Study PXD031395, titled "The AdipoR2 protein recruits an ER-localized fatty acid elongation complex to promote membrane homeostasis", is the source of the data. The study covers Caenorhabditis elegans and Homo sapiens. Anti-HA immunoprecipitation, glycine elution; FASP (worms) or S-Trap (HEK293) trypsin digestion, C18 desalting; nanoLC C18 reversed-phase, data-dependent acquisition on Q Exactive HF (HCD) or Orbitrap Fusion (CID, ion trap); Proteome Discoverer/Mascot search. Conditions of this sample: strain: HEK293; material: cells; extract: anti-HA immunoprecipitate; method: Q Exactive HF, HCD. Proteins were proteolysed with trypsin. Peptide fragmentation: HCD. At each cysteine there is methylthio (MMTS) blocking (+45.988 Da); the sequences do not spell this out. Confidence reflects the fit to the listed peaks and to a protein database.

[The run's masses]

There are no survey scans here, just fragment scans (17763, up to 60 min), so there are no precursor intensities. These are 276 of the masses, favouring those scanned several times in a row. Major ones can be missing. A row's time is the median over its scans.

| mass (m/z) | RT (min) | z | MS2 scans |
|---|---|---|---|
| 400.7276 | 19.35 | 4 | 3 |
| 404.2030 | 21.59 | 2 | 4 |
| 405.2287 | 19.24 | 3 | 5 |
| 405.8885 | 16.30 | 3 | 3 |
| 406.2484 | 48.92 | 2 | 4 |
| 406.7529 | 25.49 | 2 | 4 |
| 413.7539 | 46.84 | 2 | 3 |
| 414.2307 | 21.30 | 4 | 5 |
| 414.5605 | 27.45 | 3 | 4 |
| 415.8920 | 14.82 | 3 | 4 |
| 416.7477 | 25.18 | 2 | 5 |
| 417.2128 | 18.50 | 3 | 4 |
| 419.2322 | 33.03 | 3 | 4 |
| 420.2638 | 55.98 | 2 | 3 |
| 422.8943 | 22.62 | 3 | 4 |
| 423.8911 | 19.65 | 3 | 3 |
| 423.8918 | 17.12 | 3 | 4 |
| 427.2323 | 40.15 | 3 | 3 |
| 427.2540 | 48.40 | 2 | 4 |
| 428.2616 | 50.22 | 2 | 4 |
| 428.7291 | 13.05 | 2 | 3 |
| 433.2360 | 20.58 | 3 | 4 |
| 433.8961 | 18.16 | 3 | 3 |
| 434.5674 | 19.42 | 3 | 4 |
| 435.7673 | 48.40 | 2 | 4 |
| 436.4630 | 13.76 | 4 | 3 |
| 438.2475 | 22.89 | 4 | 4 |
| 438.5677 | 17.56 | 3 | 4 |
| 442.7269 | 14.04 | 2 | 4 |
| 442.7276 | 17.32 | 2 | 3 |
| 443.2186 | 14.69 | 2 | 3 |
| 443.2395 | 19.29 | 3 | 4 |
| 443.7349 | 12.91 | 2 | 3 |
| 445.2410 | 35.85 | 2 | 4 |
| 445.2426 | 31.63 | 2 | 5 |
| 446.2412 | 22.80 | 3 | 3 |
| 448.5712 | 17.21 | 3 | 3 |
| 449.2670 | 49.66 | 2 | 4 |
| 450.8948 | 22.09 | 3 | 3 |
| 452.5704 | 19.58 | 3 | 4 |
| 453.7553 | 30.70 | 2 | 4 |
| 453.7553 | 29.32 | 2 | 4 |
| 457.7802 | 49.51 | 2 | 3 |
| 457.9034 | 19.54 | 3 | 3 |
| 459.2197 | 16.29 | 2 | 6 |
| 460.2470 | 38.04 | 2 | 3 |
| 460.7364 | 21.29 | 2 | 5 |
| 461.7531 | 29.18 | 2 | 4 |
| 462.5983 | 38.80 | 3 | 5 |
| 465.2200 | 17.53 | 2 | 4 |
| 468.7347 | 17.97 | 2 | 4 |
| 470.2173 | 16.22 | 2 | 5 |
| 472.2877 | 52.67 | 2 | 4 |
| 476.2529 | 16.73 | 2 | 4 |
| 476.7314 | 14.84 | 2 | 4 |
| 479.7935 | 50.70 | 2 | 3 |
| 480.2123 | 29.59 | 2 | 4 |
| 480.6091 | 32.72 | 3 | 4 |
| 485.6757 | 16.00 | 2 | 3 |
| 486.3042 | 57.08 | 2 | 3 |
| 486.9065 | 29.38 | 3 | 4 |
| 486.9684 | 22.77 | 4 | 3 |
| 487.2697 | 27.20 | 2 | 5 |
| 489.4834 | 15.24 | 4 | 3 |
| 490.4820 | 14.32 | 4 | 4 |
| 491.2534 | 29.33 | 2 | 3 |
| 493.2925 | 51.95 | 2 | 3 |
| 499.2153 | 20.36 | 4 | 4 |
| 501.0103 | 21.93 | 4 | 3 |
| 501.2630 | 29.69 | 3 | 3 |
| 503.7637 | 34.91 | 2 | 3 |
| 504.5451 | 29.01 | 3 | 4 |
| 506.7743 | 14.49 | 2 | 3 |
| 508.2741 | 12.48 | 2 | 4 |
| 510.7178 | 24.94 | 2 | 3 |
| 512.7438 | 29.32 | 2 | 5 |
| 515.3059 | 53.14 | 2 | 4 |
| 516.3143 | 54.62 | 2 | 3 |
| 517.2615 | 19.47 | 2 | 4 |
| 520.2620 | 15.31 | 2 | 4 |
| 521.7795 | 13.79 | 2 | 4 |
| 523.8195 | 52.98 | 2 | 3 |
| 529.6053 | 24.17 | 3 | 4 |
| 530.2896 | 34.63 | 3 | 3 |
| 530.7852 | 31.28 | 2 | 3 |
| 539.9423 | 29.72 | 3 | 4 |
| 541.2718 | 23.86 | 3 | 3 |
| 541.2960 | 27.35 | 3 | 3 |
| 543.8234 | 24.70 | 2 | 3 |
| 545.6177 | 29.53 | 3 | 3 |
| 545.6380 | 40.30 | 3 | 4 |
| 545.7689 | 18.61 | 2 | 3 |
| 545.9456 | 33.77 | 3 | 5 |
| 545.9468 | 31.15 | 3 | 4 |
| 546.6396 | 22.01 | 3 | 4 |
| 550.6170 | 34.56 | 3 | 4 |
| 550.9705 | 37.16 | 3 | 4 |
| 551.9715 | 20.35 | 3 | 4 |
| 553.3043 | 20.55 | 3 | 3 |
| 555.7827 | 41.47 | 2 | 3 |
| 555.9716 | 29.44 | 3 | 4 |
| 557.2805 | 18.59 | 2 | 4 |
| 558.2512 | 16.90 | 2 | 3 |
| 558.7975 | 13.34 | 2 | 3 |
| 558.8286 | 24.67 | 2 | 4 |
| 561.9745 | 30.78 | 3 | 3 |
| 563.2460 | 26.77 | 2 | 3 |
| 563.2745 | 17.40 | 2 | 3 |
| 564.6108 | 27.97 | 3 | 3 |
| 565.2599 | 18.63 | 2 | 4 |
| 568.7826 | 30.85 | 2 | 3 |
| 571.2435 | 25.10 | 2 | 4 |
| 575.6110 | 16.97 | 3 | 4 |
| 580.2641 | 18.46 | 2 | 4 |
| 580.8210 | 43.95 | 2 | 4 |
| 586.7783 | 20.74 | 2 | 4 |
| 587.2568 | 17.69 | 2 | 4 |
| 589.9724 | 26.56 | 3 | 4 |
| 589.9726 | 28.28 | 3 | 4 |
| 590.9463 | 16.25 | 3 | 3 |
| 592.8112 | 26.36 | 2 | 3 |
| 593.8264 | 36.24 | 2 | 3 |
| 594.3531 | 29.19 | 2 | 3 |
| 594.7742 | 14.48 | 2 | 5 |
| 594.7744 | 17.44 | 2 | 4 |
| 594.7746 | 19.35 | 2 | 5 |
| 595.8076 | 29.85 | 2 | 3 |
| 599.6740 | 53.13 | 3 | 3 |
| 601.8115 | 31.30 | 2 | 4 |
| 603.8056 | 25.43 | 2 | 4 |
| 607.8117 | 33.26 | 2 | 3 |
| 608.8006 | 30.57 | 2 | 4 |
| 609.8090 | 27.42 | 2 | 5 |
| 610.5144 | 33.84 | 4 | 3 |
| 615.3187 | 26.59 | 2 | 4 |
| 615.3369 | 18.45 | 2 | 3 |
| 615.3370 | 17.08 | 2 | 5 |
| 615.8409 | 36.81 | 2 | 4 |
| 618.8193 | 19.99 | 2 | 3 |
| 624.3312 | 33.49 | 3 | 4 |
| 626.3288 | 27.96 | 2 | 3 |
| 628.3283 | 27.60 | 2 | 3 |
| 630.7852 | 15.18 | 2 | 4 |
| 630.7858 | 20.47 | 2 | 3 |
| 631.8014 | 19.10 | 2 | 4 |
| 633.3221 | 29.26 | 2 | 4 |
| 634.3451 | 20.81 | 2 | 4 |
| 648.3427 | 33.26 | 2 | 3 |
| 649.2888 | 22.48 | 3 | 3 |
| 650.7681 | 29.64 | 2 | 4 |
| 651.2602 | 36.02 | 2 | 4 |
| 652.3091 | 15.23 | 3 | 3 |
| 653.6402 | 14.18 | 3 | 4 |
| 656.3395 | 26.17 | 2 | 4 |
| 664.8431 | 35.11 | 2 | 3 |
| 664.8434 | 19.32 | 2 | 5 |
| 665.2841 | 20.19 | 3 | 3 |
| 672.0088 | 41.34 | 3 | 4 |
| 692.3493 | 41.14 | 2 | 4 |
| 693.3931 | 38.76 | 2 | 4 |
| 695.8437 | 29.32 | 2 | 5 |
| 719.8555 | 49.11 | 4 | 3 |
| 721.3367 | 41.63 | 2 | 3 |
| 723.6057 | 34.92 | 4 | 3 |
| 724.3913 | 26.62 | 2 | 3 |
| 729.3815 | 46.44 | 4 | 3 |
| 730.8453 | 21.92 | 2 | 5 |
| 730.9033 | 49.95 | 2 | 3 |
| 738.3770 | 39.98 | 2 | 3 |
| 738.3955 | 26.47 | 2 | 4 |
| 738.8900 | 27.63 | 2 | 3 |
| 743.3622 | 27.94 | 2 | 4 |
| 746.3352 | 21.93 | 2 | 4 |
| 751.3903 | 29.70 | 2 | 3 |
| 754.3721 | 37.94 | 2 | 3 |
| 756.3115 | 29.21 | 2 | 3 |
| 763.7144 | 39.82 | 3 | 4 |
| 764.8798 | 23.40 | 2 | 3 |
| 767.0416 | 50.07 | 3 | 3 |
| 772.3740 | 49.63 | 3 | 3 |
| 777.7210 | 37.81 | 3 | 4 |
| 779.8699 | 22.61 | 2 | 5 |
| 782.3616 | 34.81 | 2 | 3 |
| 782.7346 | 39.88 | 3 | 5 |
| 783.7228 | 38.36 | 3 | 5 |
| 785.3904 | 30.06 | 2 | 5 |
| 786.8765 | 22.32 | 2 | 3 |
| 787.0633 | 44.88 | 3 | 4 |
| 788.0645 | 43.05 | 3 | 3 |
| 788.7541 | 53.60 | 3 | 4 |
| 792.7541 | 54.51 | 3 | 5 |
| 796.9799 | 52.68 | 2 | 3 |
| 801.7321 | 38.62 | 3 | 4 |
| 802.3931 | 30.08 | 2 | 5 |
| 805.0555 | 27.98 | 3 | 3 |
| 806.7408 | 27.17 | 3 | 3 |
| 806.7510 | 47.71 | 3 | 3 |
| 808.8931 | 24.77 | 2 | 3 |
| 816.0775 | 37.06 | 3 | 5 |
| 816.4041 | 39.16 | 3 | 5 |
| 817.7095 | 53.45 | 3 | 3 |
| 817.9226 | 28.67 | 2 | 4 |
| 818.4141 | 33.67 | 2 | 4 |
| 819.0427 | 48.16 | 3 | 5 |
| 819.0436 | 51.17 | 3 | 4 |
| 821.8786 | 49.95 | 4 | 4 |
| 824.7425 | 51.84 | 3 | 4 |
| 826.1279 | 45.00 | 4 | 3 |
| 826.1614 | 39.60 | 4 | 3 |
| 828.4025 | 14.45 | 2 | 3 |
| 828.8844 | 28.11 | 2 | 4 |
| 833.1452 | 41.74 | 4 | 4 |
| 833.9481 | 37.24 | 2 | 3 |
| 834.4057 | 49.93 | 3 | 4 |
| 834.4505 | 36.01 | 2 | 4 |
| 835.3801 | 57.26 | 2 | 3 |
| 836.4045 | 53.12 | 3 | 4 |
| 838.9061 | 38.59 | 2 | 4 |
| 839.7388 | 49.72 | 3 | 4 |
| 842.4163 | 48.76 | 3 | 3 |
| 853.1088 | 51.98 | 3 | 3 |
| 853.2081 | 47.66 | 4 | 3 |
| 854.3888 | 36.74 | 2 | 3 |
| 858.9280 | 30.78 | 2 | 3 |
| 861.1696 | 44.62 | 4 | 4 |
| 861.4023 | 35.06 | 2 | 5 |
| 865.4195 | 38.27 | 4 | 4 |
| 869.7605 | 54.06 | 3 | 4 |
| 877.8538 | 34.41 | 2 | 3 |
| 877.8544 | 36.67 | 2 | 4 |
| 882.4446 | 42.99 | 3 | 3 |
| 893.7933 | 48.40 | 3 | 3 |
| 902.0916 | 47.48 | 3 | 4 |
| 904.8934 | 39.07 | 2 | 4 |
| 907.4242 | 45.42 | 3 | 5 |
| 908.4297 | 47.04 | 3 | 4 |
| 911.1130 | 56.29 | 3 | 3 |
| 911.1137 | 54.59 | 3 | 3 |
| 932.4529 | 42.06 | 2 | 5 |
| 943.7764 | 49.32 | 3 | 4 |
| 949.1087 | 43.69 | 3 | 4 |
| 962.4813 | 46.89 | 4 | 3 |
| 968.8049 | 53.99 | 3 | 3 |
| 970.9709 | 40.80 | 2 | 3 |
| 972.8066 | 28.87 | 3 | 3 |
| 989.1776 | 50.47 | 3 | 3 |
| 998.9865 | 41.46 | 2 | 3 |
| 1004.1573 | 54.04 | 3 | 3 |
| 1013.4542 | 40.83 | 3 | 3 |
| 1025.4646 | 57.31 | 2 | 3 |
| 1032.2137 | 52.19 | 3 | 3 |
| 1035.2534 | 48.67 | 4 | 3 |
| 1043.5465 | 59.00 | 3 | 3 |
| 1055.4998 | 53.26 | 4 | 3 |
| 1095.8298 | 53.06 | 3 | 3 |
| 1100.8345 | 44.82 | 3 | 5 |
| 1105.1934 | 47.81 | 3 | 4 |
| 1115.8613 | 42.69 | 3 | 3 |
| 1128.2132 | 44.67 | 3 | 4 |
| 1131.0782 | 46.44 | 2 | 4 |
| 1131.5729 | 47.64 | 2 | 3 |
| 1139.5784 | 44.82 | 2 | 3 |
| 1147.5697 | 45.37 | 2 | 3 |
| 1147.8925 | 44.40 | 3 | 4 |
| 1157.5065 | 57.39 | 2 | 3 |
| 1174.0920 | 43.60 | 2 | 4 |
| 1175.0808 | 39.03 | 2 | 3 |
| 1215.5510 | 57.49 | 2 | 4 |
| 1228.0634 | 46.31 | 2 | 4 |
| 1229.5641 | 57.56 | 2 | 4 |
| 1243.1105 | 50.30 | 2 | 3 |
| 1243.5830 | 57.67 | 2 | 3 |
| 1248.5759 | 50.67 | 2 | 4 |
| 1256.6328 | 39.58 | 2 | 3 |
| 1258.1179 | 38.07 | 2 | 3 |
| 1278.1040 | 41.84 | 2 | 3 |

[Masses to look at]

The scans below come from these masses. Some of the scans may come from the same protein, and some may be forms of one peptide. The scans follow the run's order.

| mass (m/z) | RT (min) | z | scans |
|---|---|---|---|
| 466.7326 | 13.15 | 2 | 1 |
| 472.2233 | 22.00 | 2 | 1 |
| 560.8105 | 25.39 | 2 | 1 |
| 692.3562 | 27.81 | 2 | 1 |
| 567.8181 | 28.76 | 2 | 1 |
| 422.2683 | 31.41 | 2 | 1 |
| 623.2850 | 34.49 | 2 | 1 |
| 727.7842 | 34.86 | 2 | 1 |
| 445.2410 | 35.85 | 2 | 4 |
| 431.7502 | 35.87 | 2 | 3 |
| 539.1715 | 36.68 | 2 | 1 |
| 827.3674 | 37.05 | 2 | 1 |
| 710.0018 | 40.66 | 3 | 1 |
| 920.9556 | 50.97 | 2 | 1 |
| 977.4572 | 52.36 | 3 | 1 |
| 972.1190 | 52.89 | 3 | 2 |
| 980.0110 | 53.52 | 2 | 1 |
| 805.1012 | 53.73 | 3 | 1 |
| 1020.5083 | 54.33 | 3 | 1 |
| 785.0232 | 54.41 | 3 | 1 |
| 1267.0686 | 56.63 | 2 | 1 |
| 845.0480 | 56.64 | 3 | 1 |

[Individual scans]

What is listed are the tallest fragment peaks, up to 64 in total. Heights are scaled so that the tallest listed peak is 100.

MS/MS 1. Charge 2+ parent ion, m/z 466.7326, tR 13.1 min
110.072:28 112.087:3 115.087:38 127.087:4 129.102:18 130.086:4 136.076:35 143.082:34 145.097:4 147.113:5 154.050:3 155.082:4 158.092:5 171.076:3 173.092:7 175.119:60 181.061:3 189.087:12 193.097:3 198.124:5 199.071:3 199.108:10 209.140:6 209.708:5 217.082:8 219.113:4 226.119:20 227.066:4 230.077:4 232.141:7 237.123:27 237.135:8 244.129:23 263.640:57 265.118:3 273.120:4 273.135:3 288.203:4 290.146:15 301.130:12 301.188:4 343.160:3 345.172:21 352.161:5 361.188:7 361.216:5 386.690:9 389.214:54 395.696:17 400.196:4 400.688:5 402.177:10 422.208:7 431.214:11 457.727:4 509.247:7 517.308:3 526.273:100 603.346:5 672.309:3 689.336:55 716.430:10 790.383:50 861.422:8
Match: AATYHVDR, probability 99%
Source protein: Serpin B3 (SERPINB3, P29508) (or a close relative)
Ions assigned: 110.072 imm. H, 112.087 imm. R-NH3, 115.087 a2, 136.076 imm. Y, 143.082 b2, 145.097 int AT-CO, 155.082 int AT-H2O, 158.092 y1-NH3, 173.092 int AT, 175.119 y1, 209.140 int HV-CO, 226.119 b3-H2O, 237.123 int TY-CO, 237.135 int HV, 244.129 b3, 263.640 y4 2+, 265.118 int TY, 273.120 y2-NH3, 273.135 int YH-CO, 290.146 y2, 301.130 int YH, 345.172 y5 2+, 352.161 int HVD, 386.690 y6-H2O 2+, 389.214 y3, 395.696 y6 2+, 400.196 int YHV, 402.177 int TYH, 422.208 y7-H2O 2+, 431.214 y7 2+, 457.727 p-H2O 2+, 509.247 y4-NH3, 526.273 y4, 672.309 y5-NH3, 689.336 y5, 790.383 y6, 861.422 y7

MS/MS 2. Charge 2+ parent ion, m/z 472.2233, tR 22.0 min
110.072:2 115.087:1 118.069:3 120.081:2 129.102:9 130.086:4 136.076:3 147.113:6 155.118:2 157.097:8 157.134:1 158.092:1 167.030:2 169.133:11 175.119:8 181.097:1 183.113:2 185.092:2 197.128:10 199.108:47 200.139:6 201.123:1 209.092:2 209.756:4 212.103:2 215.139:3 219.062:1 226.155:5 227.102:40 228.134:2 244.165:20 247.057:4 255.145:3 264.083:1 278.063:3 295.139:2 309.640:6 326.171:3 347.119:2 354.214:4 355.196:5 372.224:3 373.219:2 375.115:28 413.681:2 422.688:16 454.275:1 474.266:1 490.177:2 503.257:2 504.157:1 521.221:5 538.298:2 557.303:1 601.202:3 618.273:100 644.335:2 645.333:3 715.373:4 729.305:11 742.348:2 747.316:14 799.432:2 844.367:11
Match: VPEPCQPK, probability 99%
Source protein: Cornifin-A (SPRR1A, P35321) (or a close relative)
Ions assigned: 129.102 y1-H2O, 130.086 y1-NH3, 147.113 y1, 169.133 a2, 197.128 b2, 199.108 int PE-CO, 209.092 int PE-H2O, 219.062 int PC-CO, 226.155 y2-H2O, 227.102 int PE, 244.165 y2, 247.057 int PC, 278.063 int CQ, 309.640 y5 2+, 326.171 b3, 354.214 y3-H2O, 355.196 y3-NH3, 372.224 y3, 375.115 int PCQ, 413.681 y7-H2O 2+, 422.688 y7 2+, 504.157 int EPCQ, 521.221 y4, 618.273 y5, 729.305 y6-H2O, 747.316 y6, 844.367 y7

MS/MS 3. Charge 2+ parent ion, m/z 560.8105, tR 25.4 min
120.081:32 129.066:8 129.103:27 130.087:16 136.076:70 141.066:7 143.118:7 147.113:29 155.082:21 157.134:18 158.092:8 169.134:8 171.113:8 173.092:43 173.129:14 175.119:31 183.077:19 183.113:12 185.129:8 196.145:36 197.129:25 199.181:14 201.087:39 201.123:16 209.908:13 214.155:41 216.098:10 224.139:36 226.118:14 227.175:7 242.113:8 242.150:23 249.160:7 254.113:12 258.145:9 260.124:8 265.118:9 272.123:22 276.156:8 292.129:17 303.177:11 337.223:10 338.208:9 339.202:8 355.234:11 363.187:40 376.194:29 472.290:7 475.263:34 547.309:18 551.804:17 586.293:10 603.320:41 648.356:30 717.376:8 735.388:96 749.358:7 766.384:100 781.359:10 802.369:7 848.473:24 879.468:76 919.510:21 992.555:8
Match: QLLYWELR, probability 98%
Source protein: APC membrane recruitment protein 1 (AMER1, Q5JTC6)
Ions assigned: 136.076 imm. Y, 158.092 y1-NH3, 175.119 y1, 214.155 a2, 224.139 b2-H2O, 242.150 b2, 337.223 b3-H2O, 338.208 b3-NH3, 355.234 b3, 551.804 p-H2O 2+, 586.293 y4-NH3, 603.320 y4, 749.358 y5-NH3, 766.384 y5, 879.468 y6, 992.555 y7

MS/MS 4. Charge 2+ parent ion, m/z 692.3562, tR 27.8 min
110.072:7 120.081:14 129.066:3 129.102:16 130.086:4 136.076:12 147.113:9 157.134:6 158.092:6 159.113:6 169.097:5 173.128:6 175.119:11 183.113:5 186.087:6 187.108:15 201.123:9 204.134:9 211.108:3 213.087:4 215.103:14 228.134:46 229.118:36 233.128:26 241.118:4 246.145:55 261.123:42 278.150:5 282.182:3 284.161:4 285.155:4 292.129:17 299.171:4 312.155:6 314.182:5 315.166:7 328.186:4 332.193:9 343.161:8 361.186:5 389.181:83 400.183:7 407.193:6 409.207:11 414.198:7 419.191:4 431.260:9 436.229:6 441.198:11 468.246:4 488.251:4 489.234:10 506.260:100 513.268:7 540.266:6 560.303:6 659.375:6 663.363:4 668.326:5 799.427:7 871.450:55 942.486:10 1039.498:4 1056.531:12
Match: VDINAPDVEVQGK, probability 99%
Source protein: Neuroblast differentiation-associated protein AHNAK (AHNAK, Q09666)
Ions assigned: 129.102 y1-H2O, 130.086 y1-NH3, 147.113 y1, 187.108 a2, 204.134 y2, 215.103 b2, 285.155 int VQG, 299.171 int INA, 312.155 int PDV, 314.182 y3-H2O, 315.166 y3-NH3, 328.186 b3, 332.193 y3, 343.161 int DIN, 414.198 int DINA, 431.260 y4, 436.229 y8 2+, 441.198 int PDVE, 513.268 b5, 540.266 int PDVEV, 560.303 y5, 659.375 y6, 668.326 int PDVEVQ, 871.450 y8, 942.486 y9, 1039.498 y10-NH3, 1056.531 y10

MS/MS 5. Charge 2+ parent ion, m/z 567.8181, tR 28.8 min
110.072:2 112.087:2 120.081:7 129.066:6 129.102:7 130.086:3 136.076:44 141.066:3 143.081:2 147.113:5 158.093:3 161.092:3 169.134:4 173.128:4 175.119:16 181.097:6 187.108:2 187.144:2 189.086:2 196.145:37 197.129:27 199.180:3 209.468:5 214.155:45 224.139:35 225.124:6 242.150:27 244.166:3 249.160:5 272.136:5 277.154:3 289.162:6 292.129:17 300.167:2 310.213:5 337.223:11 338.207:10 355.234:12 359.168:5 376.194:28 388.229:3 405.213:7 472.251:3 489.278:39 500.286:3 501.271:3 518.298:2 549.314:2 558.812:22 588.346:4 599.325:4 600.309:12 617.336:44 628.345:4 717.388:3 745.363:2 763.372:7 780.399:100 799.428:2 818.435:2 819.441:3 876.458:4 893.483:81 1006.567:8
Compared with scan 3, the neutral mass is about 14.02 Da heavier. Recurring here: that scan's b2, b3 and y1. Moved by the same mass: that scan's y4 to 617.336, y5 to 780.399, y6 to 893.483, y7 to 1006.567.
Match: QLLYWE(+14.02)LR, probability 85%; or another sequence or form, probability 15%
Source protein: APC membrane recruitment protein 1 (AMER1, Q5JTC6)
Ions assigned: 112.087 imm. R-NH3, 136.076 imm. Y, 158.093 y1-NH3, 175.119 y1, 214.155 a2, 224.139 b2-H2O, 225.124 b2-NH3, 242.150 b2, 249.160 int LY-CO, 277.154 int LY, 300.167 y4-H2O 2+, 337.223 b3-H2O, 338.207 b3-NH3, 355.234 b3, 500.286 b4-H2O, 501.271 b4-NH3, 518.298 b4, 558.812 p-H2O 2+, 599.325 y4-H2O, 600.309 y4-NH3, 617.336 y4, 763.372 y5-NH3, 780.399 y5, 876.458 y6-NH3, 893.483 y6, 1006.567 y7

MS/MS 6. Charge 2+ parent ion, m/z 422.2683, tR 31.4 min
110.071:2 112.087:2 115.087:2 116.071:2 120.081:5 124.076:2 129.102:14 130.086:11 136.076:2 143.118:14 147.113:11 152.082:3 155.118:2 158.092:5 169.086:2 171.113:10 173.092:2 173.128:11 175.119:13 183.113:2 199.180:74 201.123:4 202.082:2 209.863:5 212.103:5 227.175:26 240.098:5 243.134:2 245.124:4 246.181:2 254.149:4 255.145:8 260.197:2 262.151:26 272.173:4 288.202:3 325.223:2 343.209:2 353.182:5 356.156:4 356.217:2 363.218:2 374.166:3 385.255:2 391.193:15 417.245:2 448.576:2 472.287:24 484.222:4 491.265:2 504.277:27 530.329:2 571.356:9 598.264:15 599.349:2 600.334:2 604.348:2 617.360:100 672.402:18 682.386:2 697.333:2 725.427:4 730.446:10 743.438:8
Match: unassigned

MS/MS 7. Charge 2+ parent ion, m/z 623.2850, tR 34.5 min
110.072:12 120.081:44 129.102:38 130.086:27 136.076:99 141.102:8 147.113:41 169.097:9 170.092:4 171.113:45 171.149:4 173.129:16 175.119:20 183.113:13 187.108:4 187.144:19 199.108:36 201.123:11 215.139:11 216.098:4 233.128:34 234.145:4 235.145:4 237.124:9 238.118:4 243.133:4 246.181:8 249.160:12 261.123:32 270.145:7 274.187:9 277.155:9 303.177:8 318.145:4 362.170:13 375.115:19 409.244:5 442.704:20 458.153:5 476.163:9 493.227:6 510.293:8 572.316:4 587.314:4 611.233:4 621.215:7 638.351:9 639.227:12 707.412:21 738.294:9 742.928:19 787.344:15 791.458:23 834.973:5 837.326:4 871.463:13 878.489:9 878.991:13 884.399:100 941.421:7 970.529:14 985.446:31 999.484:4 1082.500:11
Match: YPTPCQTYVK, probability 99%
Source protein: Protein KPLCE (KPLCE, Q5T750)
Ions assigned: 129.102 y1-H2O, 130.086 y1-NH3, 136.076 imm. Y, 147.113 y1, 171.113 int PT-CO, 199.108 int PT, 233.128 a2, 246.181 y2, 261.123 b2, 362.170 b3, 375.115 int PCQ, 409.244 y3, 442.704 y7 2+, 476.163 int TPCQ, 493.227 y8 2+, 510.293 y4, 638.351 y5, 639.227 int PCQTY, 738.294 int PCQTYV, 787.344 y6, 837.326 b7, 884.399 y7, 985.446 y8, 1082.500 y9

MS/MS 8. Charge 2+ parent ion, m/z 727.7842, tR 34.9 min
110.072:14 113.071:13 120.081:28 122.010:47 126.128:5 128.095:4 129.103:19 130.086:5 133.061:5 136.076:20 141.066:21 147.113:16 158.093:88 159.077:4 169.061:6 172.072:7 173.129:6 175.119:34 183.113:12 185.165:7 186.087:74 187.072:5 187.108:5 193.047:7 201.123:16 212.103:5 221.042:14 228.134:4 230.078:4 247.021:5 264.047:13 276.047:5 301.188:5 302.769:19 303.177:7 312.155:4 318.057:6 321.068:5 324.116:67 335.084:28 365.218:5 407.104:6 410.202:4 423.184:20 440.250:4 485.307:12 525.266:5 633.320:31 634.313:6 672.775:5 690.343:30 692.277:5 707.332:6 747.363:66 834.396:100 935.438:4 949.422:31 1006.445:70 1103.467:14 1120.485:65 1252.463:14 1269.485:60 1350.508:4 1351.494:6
Match: NACNGDSGGPLVCR, probability 99%
Source protein: Kallikrein-7 (KLK7, P49862)
Ions assigned: 158.093 a2, 169.061 b2-NH3, 172.072 int NG, 175.119 y1, 186.087 b2, 193.047 int AC-CO, 212.103 int GGP, 221.042 int AC, 264.047 int CN, 318.057 b3-NH3, 321.068 int CNG, 324.116 y2, 335.084 b3, 423.184 y3, 633.320 y5, 690.343 y6, 747.363 y7, 834.396 y8, 949.422 y9, 1006.445 y10, 1103.467 y11-NH3, 1120.485 y11, 1252.463 y12-NH3, 1269.485 y12

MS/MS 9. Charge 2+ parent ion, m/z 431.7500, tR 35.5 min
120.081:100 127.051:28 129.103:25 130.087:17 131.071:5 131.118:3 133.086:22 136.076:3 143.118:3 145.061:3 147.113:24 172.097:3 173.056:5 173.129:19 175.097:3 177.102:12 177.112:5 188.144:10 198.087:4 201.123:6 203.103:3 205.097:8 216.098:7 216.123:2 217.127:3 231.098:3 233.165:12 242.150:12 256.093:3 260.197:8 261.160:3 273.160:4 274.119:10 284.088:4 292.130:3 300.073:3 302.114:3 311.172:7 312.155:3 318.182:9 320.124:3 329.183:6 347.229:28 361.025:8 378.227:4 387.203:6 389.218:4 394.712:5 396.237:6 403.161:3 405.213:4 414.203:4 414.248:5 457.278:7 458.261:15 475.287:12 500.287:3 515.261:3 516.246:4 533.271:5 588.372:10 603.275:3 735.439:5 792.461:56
Match: LSWQSIK picked at isotope +1, probability 75%; or another sequence or form, probability 25%
Ions assigned: 129.103 y1-H2O, 130.087 y1-NH3, 147.113 y1, 173.129 a2, 201.123 b2, 260.197 y2, 311.172 int QSI-H2O, 329.183 int QSI, 347.229 y3, 387.203 b3, 457.278 y4-H2O, 458.261 y4-NH3, 475.287 y4, 515.261 b4

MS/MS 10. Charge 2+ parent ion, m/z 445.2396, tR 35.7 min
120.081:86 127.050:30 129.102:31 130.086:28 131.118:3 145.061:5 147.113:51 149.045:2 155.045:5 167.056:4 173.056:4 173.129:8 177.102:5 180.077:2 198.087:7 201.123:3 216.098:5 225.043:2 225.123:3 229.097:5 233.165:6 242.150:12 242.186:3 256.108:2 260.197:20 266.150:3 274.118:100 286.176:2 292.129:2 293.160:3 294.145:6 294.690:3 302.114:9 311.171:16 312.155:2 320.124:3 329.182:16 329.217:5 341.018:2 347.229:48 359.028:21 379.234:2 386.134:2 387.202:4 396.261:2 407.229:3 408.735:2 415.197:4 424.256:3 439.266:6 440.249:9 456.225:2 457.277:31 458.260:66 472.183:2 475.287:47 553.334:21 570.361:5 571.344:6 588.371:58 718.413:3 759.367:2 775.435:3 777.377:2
Match: DWLSQLK, probability 50%; or DWLQSLK, probability 30%; or another sequence or form, probability 20%
The peaks leave doubt about the order of one residue pair.
Source protein: small monomeric GTPase (aex-6, G5EBS5, Caenorhabditis elegans), if the peptide is right
Ions assigned for the leading candidate: 129.102 y1-H2O, 130.086 y1-NH3, 147.113 y1, 173.129 int LS-CO, 198.087 int SQ-H2O, 201.123 int LS, 216.098 int SQ, 242.150 int QL, 242.186 y2-H2O, 260.197 y2, 274.118 a2, 286.176 y5-NH3 2+, 294.690 y5 2+, 302.114 b2, 311.171 int LSQ-H2O, 329.182 int LSQ, 387.202 a3, 415.197 b3, 457.277 y4-H2O, 458.260 y4-NH3, 475.287 y4, 570.361 y5-H2O, 571.344 y5-NH3, 588.371 y5

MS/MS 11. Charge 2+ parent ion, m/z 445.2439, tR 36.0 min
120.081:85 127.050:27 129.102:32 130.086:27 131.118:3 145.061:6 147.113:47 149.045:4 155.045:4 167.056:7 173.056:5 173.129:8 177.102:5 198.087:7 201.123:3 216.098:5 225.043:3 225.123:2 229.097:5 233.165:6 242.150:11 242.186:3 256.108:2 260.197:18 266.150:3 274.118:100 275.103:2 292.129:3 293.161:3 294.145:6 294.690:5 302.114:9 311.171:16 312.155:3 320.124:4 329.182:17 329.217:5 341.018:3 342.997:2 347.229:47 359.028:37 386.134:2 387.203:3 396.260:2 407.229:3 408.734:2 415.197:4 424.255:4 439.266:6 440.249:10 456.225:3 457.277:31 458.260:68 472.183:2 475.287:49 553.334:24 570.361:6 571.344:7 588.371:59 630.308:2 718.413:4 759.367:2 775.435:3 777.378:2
Match: DWLSQLK, probability 50%; or DWLQSLK, probability 35%
The peaks leave doubt about the order of one residue pair.
Source protein: small monomeric GTPase (aex-6, G5EBS5, Caenorhabditis elegans), if the peptide is right
Ions assigned for the leading candidate: 129.102 y1-H2O, 130.086 y1-NH3, 147.113 y1, 173.129 int LS-CO, 198.087 int SQ-H2O, 201.123 int LS, 216.098 int SQ, 242.150 int QL, 242.186 y2-H2O, 260.197 y2, 274.118 a2, 294.690 y5 2+, 302.114 b2, 311.171 int LSQ-H2O, 329.182 int LSQ, 387.203 a3, 415.197 b3, 457.277 y4-H2O, 458.260 y4-NH3, 475.287 y4, 570.361 y5-H2O, 571.344 y5-NH3, 588.371 y5

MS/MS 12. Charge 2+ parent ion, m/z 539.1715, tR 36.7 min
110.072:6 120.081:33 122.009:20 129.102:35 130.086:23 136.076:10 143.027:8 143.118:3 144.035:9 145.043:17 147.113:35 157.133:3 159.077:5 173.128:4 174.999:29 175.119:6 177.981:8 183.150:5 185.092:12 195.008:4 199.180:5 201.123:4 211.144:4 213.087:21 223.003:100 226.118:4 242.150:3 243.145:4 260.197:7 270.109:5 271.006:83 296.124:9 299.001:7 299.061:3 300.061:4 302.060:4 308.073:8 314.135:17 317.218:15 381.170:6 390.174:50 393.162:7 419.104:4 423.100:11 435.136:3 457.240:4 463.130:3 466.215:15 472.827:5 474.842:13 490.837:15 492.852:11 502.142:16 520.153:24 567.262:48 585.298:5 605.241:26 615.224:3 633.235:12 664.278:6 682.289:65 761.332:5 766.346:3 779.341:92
Match: CCPDTCGIK, probability 99%
Source protein: Antileukoproteinase (SLPI, P03973)
Ions assigned: 122.009 a1, 129.102 y1-H2O, 130.086 y1-NH3, 147.113 y1, 185.092 int PD-CO, 213.087 int PD, 260.197 y2, 271.006 a2, 296.124 int PDT-H2O, 299.001 b2, 308.073 int TCG, 314.135 int PDT, 317.218 y3, 381.170 y7-H2O 2+, 390.174 y7 2+, 423.100 int DTCG, 463.130 int CPDT, 466.215 y4, 520.153 int PDTCG, 567.262 y5, 633.235 int PDTCGI, 664.278 y6-H2O, 682.289 y6, 761.332 y7-H2O, 779.341 y7

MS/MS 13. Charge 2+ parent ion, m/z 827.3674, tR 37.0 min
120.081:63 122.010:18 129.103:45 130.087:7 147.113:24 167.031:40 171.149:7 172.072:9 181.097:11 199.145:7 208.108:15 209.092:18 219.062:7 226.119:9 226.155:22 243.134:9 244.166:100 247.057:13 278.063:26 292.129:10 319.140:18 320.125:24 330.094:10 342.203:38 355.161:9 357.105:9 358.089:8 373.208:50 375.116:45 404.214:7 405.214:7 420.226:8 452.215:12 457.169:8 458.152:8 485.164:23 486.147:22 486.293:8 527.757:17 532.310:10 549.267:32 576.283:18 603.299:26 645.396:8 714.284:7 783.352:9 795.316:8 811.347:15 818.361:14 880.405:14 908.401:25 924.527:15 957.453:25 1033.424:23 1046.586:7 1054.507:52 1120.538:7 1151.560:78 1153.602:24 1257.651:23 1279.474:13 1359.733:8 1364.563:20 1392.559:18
Match: QPCQPPPQEPCIPK, probability 99%
Source protein: Cornifin-A (SPRR1A, P35321) (or a close relative)
Ions assigned: 129.103 y1-H2O, 130.087 y1-NH3, 147.113 y1, 208.108 b2-H2O, 209.092 b2-NH3, 219.062 int PC-CO, 226.119 b2, 226.155 y2-H2O, 244.166 y2, 247.057 int PC, 278.063 int CQ, 355.161 int PQE, 357.105 b3-H2O, 358.089 b3-NH3, 375.116 b3, 420.226 int QPPP, 452.215 int PPQE, 485.164 b4-H2O, 486.147 b4-NH3, 527.757 y9 2+, 549.267 int PPPQE, 576.283 y10 2+, 603.299 y5, 818.361 p-H2O 2+, 957.453 y8, 1033.424 b9-H2O, 1054.507 y9, 1151.560 y10, 1279.474 b11-H2O, 1392.559 b12-H2O

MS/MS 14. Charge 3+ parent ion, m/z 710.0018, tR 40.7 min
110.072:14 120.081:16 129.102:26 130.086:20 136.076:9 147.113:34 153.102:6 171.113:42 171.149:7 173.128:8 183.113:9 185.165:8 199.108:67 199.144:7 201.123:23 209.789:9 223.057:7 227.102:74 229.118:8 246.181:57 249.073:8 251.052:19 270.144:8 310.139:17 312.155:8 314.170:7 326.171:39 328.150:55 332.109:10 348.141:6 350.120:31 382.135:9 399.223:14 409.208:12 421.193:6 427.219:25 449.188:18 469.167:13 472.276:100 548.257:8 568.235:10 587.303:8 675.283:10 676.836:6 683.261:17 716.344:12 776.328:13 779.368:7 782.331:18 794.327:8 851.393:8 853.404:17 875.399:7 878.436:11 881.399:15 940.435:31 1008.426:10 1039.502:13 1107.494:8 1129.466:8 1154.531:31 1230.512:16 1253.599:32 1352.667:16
Match: TPEVTCVVVDVSHEDPEVK, probability 99%
Source protein: Immunoglobulin gamma-1 heavy chain (P0DOX5) (or a close relative)
Ions assigned: 110.072 imm. H, 129.102 y1-H2O, 130.086 y1-NH3, 147.113 y1, 171.113 a2, 171.149 int VV-CO, 173.128 int VT-CO, 183.113 int VT-H2O, 199.108 b2, 199.144 int VV, 201.123 int VT, 223.057 int TC-CO, 227.102 int PE, 229.118 int EV, 246.181 y2, 249.073 int CV, 251.052 int TC, 310.139 b3-H2O, 314.170 int VVD, 326.171 int PEV, 328.150 b3, 332.109 int VTC-H2O, 348.141 int CVV, 350.120 int VTC, 382.135 int HED, 399.223 a4, 409.208 b4-H2O, 427.219 b4, 449.188 int VTCV, 469.167 int SHED, 472.276 y4, 587.303 y5, 675.283 int PEVTCV, 676.836 y12 2+, 716.344 y6, 776.328 b7, 851.393 y15 2+, 853.404 y7, 875.399 b8, 940.435 y8, 1039.502 y9, 1154.531 y10, 1253.599 y11, 1352.667 y12

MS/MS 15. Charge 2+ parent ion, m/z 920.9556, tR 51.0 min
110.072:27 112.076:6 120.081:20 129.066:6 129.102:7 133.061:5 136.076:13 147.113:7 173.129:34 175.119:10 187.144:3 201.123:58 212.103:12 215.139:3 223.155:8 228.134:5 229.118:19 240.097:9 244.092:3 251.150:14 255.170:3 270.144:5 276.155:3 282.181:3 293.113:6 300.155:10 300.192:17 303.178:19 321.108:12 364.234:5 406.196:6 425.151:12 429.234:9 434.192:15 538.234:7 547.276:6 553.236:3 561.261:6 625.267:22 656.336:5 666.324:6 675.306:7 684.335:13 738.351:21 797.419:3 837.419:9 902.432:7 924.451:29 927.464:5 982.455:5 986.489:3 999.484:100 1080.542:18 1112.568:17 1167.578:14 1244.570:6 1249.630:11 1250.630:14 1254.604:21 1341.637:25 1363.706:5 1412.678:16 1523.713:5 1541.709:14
Match: SLVEASSSGVSVLSLCEK, probability 99%
Source protein: Proliferation-associated protein 2G4 (PA2G4, Q9UQ80)
Ions assigned: 129.102 y1-H2O, 147.113 y1, 173.129 a2, 201.123 b2, 229.118 int VE, 276.155 y2, 282.181 b3-H2O, 300.155 int VEA, 300.192 b3, 425.151 y3, 429.234 b4, 538.234 y4, 625.267 y5, 738.351 y6, 837.419 y7, 924.451 y8, 1080.542 y10, 1167.578 y11, 1254.604 y12, 1341.637 y13, 1412.678 y14, 1523.713 y15-H2O, 1541.709 y15

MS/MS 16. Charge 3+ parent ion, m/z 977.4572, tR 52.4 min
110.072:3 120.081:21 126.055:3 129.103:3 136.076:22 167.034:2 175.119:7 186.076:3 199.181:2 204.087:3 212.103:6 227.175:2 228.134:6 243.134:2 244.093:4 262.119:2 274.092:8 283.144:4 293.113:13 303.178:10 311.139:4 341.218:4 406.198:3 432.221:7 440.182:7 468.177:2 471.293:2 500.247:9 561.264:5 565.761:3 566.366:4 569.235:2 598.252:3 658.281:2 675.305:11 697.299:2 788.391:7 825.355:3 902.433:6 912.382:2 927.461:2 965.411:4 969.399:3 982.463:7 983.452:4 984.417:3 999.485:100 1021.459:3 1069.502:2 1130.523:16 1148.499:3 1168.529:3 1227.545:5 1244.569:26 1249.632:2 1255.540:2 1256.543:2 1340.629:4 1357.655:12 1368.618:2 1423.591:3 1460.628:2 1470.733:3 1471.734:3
Match: unknown

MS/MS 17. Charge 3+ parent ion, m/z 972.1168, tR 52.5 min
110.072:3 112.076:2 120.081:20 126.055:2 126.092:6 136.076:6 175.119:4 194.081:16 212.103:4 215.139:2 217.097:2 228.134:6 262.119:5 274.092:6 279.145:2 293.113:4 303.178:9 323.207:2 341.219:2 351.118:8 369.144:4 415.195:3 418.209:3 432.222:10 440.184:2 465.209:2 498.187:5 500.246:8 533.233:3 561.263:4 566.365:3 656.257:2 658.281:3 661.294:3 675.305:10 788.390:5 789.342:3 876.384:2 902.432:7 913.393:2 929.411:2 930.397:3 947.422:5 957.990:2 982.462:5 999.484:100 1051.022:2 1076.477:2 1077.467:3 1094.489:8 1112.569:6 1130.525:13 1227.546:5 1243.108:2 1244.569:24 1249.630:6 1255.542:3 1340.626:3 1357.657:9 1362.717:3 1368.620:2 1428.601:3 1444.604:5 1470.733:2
Match: no confident match

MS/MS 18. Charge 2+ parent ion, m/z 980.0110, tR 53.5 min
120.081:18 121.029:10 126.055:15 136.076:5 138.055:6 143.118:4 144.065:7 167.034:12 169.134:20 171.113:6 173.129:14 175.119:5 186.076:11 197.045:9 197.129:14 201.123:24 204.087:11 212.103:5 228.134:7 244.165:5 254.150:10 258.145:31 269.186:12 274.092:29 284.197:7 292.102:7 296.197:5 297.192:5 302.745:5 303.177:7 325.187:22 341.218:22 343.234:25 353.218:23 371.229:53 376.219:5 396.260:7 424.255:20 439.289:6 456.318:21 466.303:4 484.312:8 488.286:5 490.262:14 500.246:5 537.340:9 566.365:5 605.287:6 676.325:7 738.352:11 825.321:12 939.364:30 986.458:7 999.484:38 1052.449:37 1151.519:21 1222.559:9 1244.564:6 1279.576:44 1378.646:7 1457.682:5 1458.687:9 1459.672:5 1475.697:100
Match: ISLGLPVGAVINCADNTGAK, probability 90%
Source protein: Large ribosomal subunit protein uL14 (RPL23, P62829)
Ions assigned: 143.118 int LG-CO, 169.134 int PV-CO, 171.113 int LG, 173.129 a2, 197.129 int PV, 201.123 b2, 228.134 int IN, 254.150 int PVG, 258.145 y3-NH3, 284.197 int LGL, 296.197 b3-H2O, 325.187 int PVGA, 341.218 int GAVI, 343.234 a4, 353.218 b4-H2O, 371.229 b4, 376.219 y4, 424.255 int PVGAV, 456.318 a5, 466.303 b5-H2O, 484.312 b5, 490.262 y5, 537.340 int PVGAVI, 605.287 y6, 676.325 y7, 738.352 y15 2+, 825.321 y8, 939.364 y9, 1052.449 y10, 1151.519 y11, 1222.559 y12, 1279.576 y13, 1378.646 y14, 1457.682 y15-H2O, 1475.697 y15

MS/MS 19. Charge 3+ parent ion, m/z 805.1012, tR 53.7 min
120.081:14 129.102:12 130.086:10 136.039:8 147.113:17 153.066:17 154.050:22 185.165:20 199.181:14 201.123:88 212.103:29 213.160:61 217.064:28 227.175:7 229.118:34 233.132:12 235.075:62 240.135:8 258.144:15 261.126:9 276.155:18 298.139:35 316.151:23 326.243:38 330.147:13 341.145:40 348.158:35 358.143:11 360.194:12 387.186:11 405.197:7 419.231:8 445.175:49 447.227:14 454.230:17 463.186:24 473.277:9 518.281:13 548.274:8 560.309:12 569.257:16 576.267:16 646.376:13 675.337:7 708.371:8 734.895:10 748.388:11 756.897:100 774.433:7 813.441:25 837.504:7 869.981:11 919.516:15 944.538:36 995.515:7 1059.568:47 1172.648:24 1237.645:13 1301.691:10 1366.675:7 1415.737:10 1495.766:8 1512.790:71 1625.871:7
Match: DLSM(+15.99)IVLLPNEIDGLQKLEEK, probability 99%
Source protein: Serpin B3 (SERPINB3, P29508) (or a close relative)
Ions assigned: 129.102 y1-H2O, 130.086 y1-NH3, 147.113 y1, 185.165 int IV-CO, 199.181 int LL-CO, 201.123 a2, 212.103 int PN, 213.160 int IV, 217.064 int SM(+15.99)-H2O, 227.175 int LL, 229.118 b2, 233.132 int M(+15.99)I-CO, 235.075 int SM(+15.99), 258.144 y2-H2O, 261.126 int M(+15.99)I, 276.155 y2, 298.139 b3-H2O, 316.151 b3, 326.243 int IVL, 330.147 int LSM(+15.99)-H2O, 341.145 int PNE, 348.158 int LSM(+15.99), 360.194 int M(+15.99)IV, 387.186 y3-H2O, 405.197 y3, 445.175 b4-H2O, 447.227 int SM(+15.99)IV, 454.230 int LPNE, 463.186 b4, 473.277 int M(+15.99)IVL, 518.281 y4, 548.274 a5, 569.257 int PNEID, 576.267 b5, 646.376 y5, 675.337 b6, 708.371 y12 2+, 748.388 y13-NH3 2+, 756.897 y13 2+, 774.433 y6, 813.441 y14 2+, 837.504 b8-CH4SO, 869.981 y15 2+, 919.516 y16 2+, 944.538 y8, 1059.568 y9, 1172.648 y10, 1301.691 y11, 1415.737 y12, 1495.766 y13-NH3, 1512.790 y13, 1625.871 y14

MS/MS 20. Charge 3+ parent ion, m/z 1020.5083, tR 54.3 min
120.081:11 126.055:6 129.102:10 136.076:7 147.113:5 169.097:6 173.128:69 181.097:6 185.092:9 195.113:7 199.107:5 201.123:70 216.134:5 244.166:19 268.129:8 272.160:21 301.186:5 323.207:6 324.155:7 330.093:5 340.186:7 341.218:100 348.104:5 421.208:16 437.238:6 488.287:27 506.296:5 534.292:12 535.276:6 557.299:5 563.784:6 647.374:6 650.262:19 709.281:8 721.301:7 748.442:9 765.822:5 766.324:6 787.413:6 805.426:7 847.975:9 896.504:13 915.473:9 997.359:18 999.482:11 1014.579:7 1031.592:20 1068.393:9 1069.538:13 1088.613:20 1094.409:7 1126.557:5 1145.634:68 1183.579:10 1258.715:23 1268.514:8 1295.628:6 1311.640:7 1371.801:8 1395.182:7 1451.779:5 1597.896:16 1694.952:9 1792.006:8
Match: TVAPSTCSKPTCPPPELLGGPSVFIFPPK, probability 99%
Ions assigned: 120.081 imm. F, 129.102 y1-H2O, 147.113 y1, 169.097 int AP, 173.128 a2, 181.097 int PT-H2O, 185.092 int PS, 195.113 int PP, 199.107 int PT, 201.123 b2, 216.134 int SK, 244.166 y2, 272.160 b3, 301.186 y5 2+, 323.207 y3-H2O, 324.155 int PPE, 330.093 int PTC-H2O, 340.186 int PEL, 341.218 y3, 348.104 int PTC, 421.208 int PPPE, 437.238 int PPEL, 488.287 y4, 534.292 int PPPEL, 647.374 int PPPELL, 650.262 int PSTCSK, 748.442 y6, 847.975 y16 2+, 896.504 y17 2+, 1031.592 y9, 1088.613 y10, 1145.634 y11, 1258.715 y12, 1268.514 b12, 1371.801 y13, 1597.896 y15, 1694.952 y16, 1792.006 y17

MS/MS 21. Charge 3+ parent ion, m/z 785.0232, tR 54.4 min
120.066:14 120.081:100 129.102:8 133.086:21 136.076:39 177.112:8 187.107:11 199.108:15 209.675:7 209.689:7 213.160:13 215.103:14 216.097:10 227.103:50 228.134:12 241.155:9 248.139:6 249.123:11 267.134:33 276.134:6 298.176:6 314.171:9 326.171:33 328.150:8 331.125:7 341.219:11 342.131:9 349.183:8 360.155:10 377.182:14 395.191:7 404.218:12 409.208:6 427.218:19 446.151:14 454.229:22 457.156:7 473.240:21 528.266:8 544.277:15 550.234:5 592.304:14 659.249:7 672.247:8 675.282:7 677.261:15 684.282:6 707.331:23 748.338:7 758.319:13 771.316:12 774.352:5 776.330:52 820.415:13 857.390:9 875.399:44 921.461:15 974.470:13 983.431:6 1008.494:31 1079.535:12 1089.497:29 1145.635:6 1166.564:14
Match: TPEVTCVVVDVSQDDPEVQFT, probability 99%
Ions assigned: 120.066 y1, 120.081 imm. F, 187.107 int VS, 199.108 b2, 215.103 int VD, 216.097 int SQ, 227.103 int PE, 228.134 int VQ, 248.139 int QF-CO, 249.123 y2-H2O, 267.134 y2, 276.134 int QF, 314.171 int VVD, 326.171 int PEV, 328.150 b3, 331.125 int SQD, 342.131 int DPE, 377.182 y3-H2O, 395.191 y3, 409.208 b4-H2O, 427.218 b4, 446.151 int SQDD, 454.229 int PEVQ, 457.156 int DDPE, 528.266 b5, 659.249 b6-H2O, 675.282 int PEVTCV, 677.261 b6, 748.338 a7, 758.319 b7-H2O, 776.330 b7, 857.390 b8-H2O, 875.399 b8, 974.470 b9, 1089.497 b10

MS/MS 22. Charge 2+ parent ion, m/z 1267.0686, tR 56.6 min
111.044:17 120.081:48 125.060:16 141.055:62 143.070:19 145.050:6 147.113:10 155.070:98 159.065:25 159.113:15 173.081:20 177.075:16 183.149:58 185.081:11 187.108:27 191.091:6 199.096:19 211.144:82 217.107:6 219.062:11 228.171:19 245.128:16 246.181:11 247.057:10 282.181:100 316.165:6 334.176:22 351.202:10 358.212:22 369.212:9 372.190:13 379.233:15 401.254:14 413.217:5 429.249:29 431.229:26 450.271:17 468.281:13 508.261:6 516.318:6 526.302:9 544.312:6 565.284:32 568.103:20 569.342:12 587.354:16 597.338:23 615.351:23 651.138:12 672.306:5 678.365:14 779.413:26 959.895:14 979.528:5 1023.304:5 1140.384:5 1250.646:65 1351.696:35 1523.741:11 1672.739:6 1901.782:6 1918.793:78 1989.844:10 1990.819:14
Match: SVFPLAPCCGDTPSSTVTLGCLVK, probability 99%
Ions assigned: 120.081 imm. F, 147.113 y1, 159.113 a2, 187.108 b2, 228.171 y2-H2O, 246.181 y2, 282.181 int PLA, 316.165 b3-H2O, 334.176 b3, 358.212 int FPL, 379.233 int PLAP, 413.217 b4-H2O, 429.249 int FPLA, 431.229 b4, 508.261 y4, 516.318 a5, 526.302 b5-H2O, 544.312 b5, 565.284 y5, 568.103 int PCCGD, 587.354 a6, 597.338 b6-H2O, 615.351 b6, 678.365 y6, 779.413 y7, 959.895 y18 2+, 979.528 y9, 1250.646 y12, 1351.696 y13, 1523.741 y15, 1672.739 y16, 1901.782 y18-NH3, 1918.793 y18, 1989.844 y19

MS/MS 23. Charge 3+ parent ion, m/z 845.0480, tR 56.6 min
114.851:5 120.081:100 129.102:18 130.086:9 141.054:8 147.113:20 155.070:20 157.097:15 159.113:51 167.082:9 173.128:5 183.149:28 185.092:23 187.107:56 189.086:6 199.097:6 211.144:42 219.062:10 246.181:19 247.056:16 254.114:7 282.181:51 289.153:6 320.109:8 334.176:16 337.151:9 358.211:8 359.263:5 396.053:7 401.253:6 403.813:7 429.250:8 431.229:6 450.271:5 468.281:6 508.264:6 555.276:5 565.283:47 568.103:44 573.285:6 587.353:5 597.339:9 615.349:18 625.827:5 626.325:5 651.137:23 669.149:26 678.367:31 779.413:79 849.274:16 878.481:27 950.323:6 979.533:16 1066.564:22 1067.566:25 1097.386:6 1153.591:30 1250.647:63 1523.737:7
The same neutral mass as scan 22, at another charge and at about the same time. Shared peaks include scan 22's y2, y4, y5, y6, y7, y9, y12 and y15.
Match: SVFPLAPCCGDTPSSTVTLGCLVK, probability 99%
Ions assigned: 120.081 imm. F, 129.102 y1-H2O, 130.086 y1-NH3, 147.113 y1, 157.097 int PS-CO, 159.113 a2, 167.082 int PS-H2O, 183.149 int PL-CO, 185.092 int PS, 187.107 b2, 189.086 int ST, 211.144 int PL, 219.062 int PC-CO, 246.181 y2, 247.056 int PC, 282.181 int PLA, 320.109 int LGC, 334.176 b3, 358.211 int FPL, 359.263 y3, 396.053 int PCC, 429.250 int FPLA, 431.229 b4, 508.264 y4, 565.283 y5, 568.103 int PCCGD, 573.285 int PSSTVT, 587.353 a6, 597.339 b6-H2O, 615.349 b6, 625.827 y12 2+, 626.325 y12 2+ isotope, 669.149 int PCCGDT, 678.367 y6, 779.413 y7, 878.481 y8, 979.533 y9, 1066.564 y10, 1067.566 y10 isotope, 1153.591 y11, 1250.647 y12, 1523.737 y15

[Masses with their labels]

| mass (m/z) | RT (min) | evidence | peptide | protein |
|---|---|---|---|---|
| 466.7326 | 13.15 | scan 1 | AATYHVDR | SERPINB3 (or a close relative) |
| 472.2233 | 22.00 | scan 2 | VPEPCQPK | SPRR1A (or a close relative) |
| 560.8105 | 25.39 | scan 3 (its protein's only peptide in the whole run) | QLLYWELR | AMER1 (rests on one peptide) |
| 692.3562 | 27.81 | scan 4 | VDINAPDVEVQGK | AHNAK |
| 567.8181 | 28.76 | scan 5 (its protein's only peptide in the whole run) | QLLYWE(+14.02)LR | AMER1 (rests on one peptide) |
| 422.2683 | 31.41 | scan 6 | unknown | - |
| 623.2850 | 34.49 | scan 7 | YPTPCQTYVK | KPLCE |
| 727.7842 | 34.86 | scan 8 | NACNGDSGGPLVCR | KLK7 |
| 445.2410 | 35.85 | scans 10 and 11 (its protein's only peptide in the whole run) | DWLSQLK (uncertain) | aex-6, if the peptide is right (rests on one peptide) |
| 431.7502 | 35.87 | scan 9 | LSWQSIK picked at isotope +1 (uncertain) | - |
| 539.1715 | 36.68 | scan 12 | CCPDTCGIK | SLPI |
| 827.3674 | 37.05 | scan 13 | QPCQPPPQEPCIPK | SPRR1A (or a close relative) |
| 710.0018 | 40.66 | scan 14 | TPEVTCVVVDVSHEDPEVK | Immunoglobulin gamma-1 heavy chain (P0DOX5) (or a close relative) |
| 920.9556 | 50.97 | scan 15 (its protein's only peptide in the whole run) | SLVEASSSGVSVLSLCEK | PA2G4 (rests on one peptide) |
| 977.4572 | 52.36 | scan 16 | unknown | - |
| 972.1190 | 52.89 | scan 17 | unknown | - |
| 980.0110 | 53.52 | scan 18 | ISLGLPVGAVINCADNTGAK | RPL23 |
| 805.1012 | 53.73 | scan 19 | DLSM(+15.99)IVLLPNEIDGLQKLEEK | SERPINB3 (or a close relative) |
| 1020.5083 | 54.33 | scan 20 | TVAPSTCSKPTCPPPELLGGPSVFIFPPK | - |
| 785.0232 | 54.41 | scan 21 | TPEVTCVVVDVSQDDPEVQFT | - |
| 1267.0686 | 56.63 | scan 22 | SVFPLAPCCGDTPSSTVTLGCLVK | - |
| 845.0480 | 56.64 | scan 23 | SVFPLAPCCGDTPSSTVTLGCLVK | - |

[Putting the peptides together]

- Scans 1 and 19: 2 peptides of Serpin B3 (SERPINB3, P29508). These scans cover residues 70-77 and 240-260 of its 390 residues. Each could also come from a close relative.
- Scans 2 and 13: 2 peptides of Cornifin-A (SPRR1A, P35321). These scans cover residues 23-36 and 53-60 of its 89 residues. Each could also come from a close relative.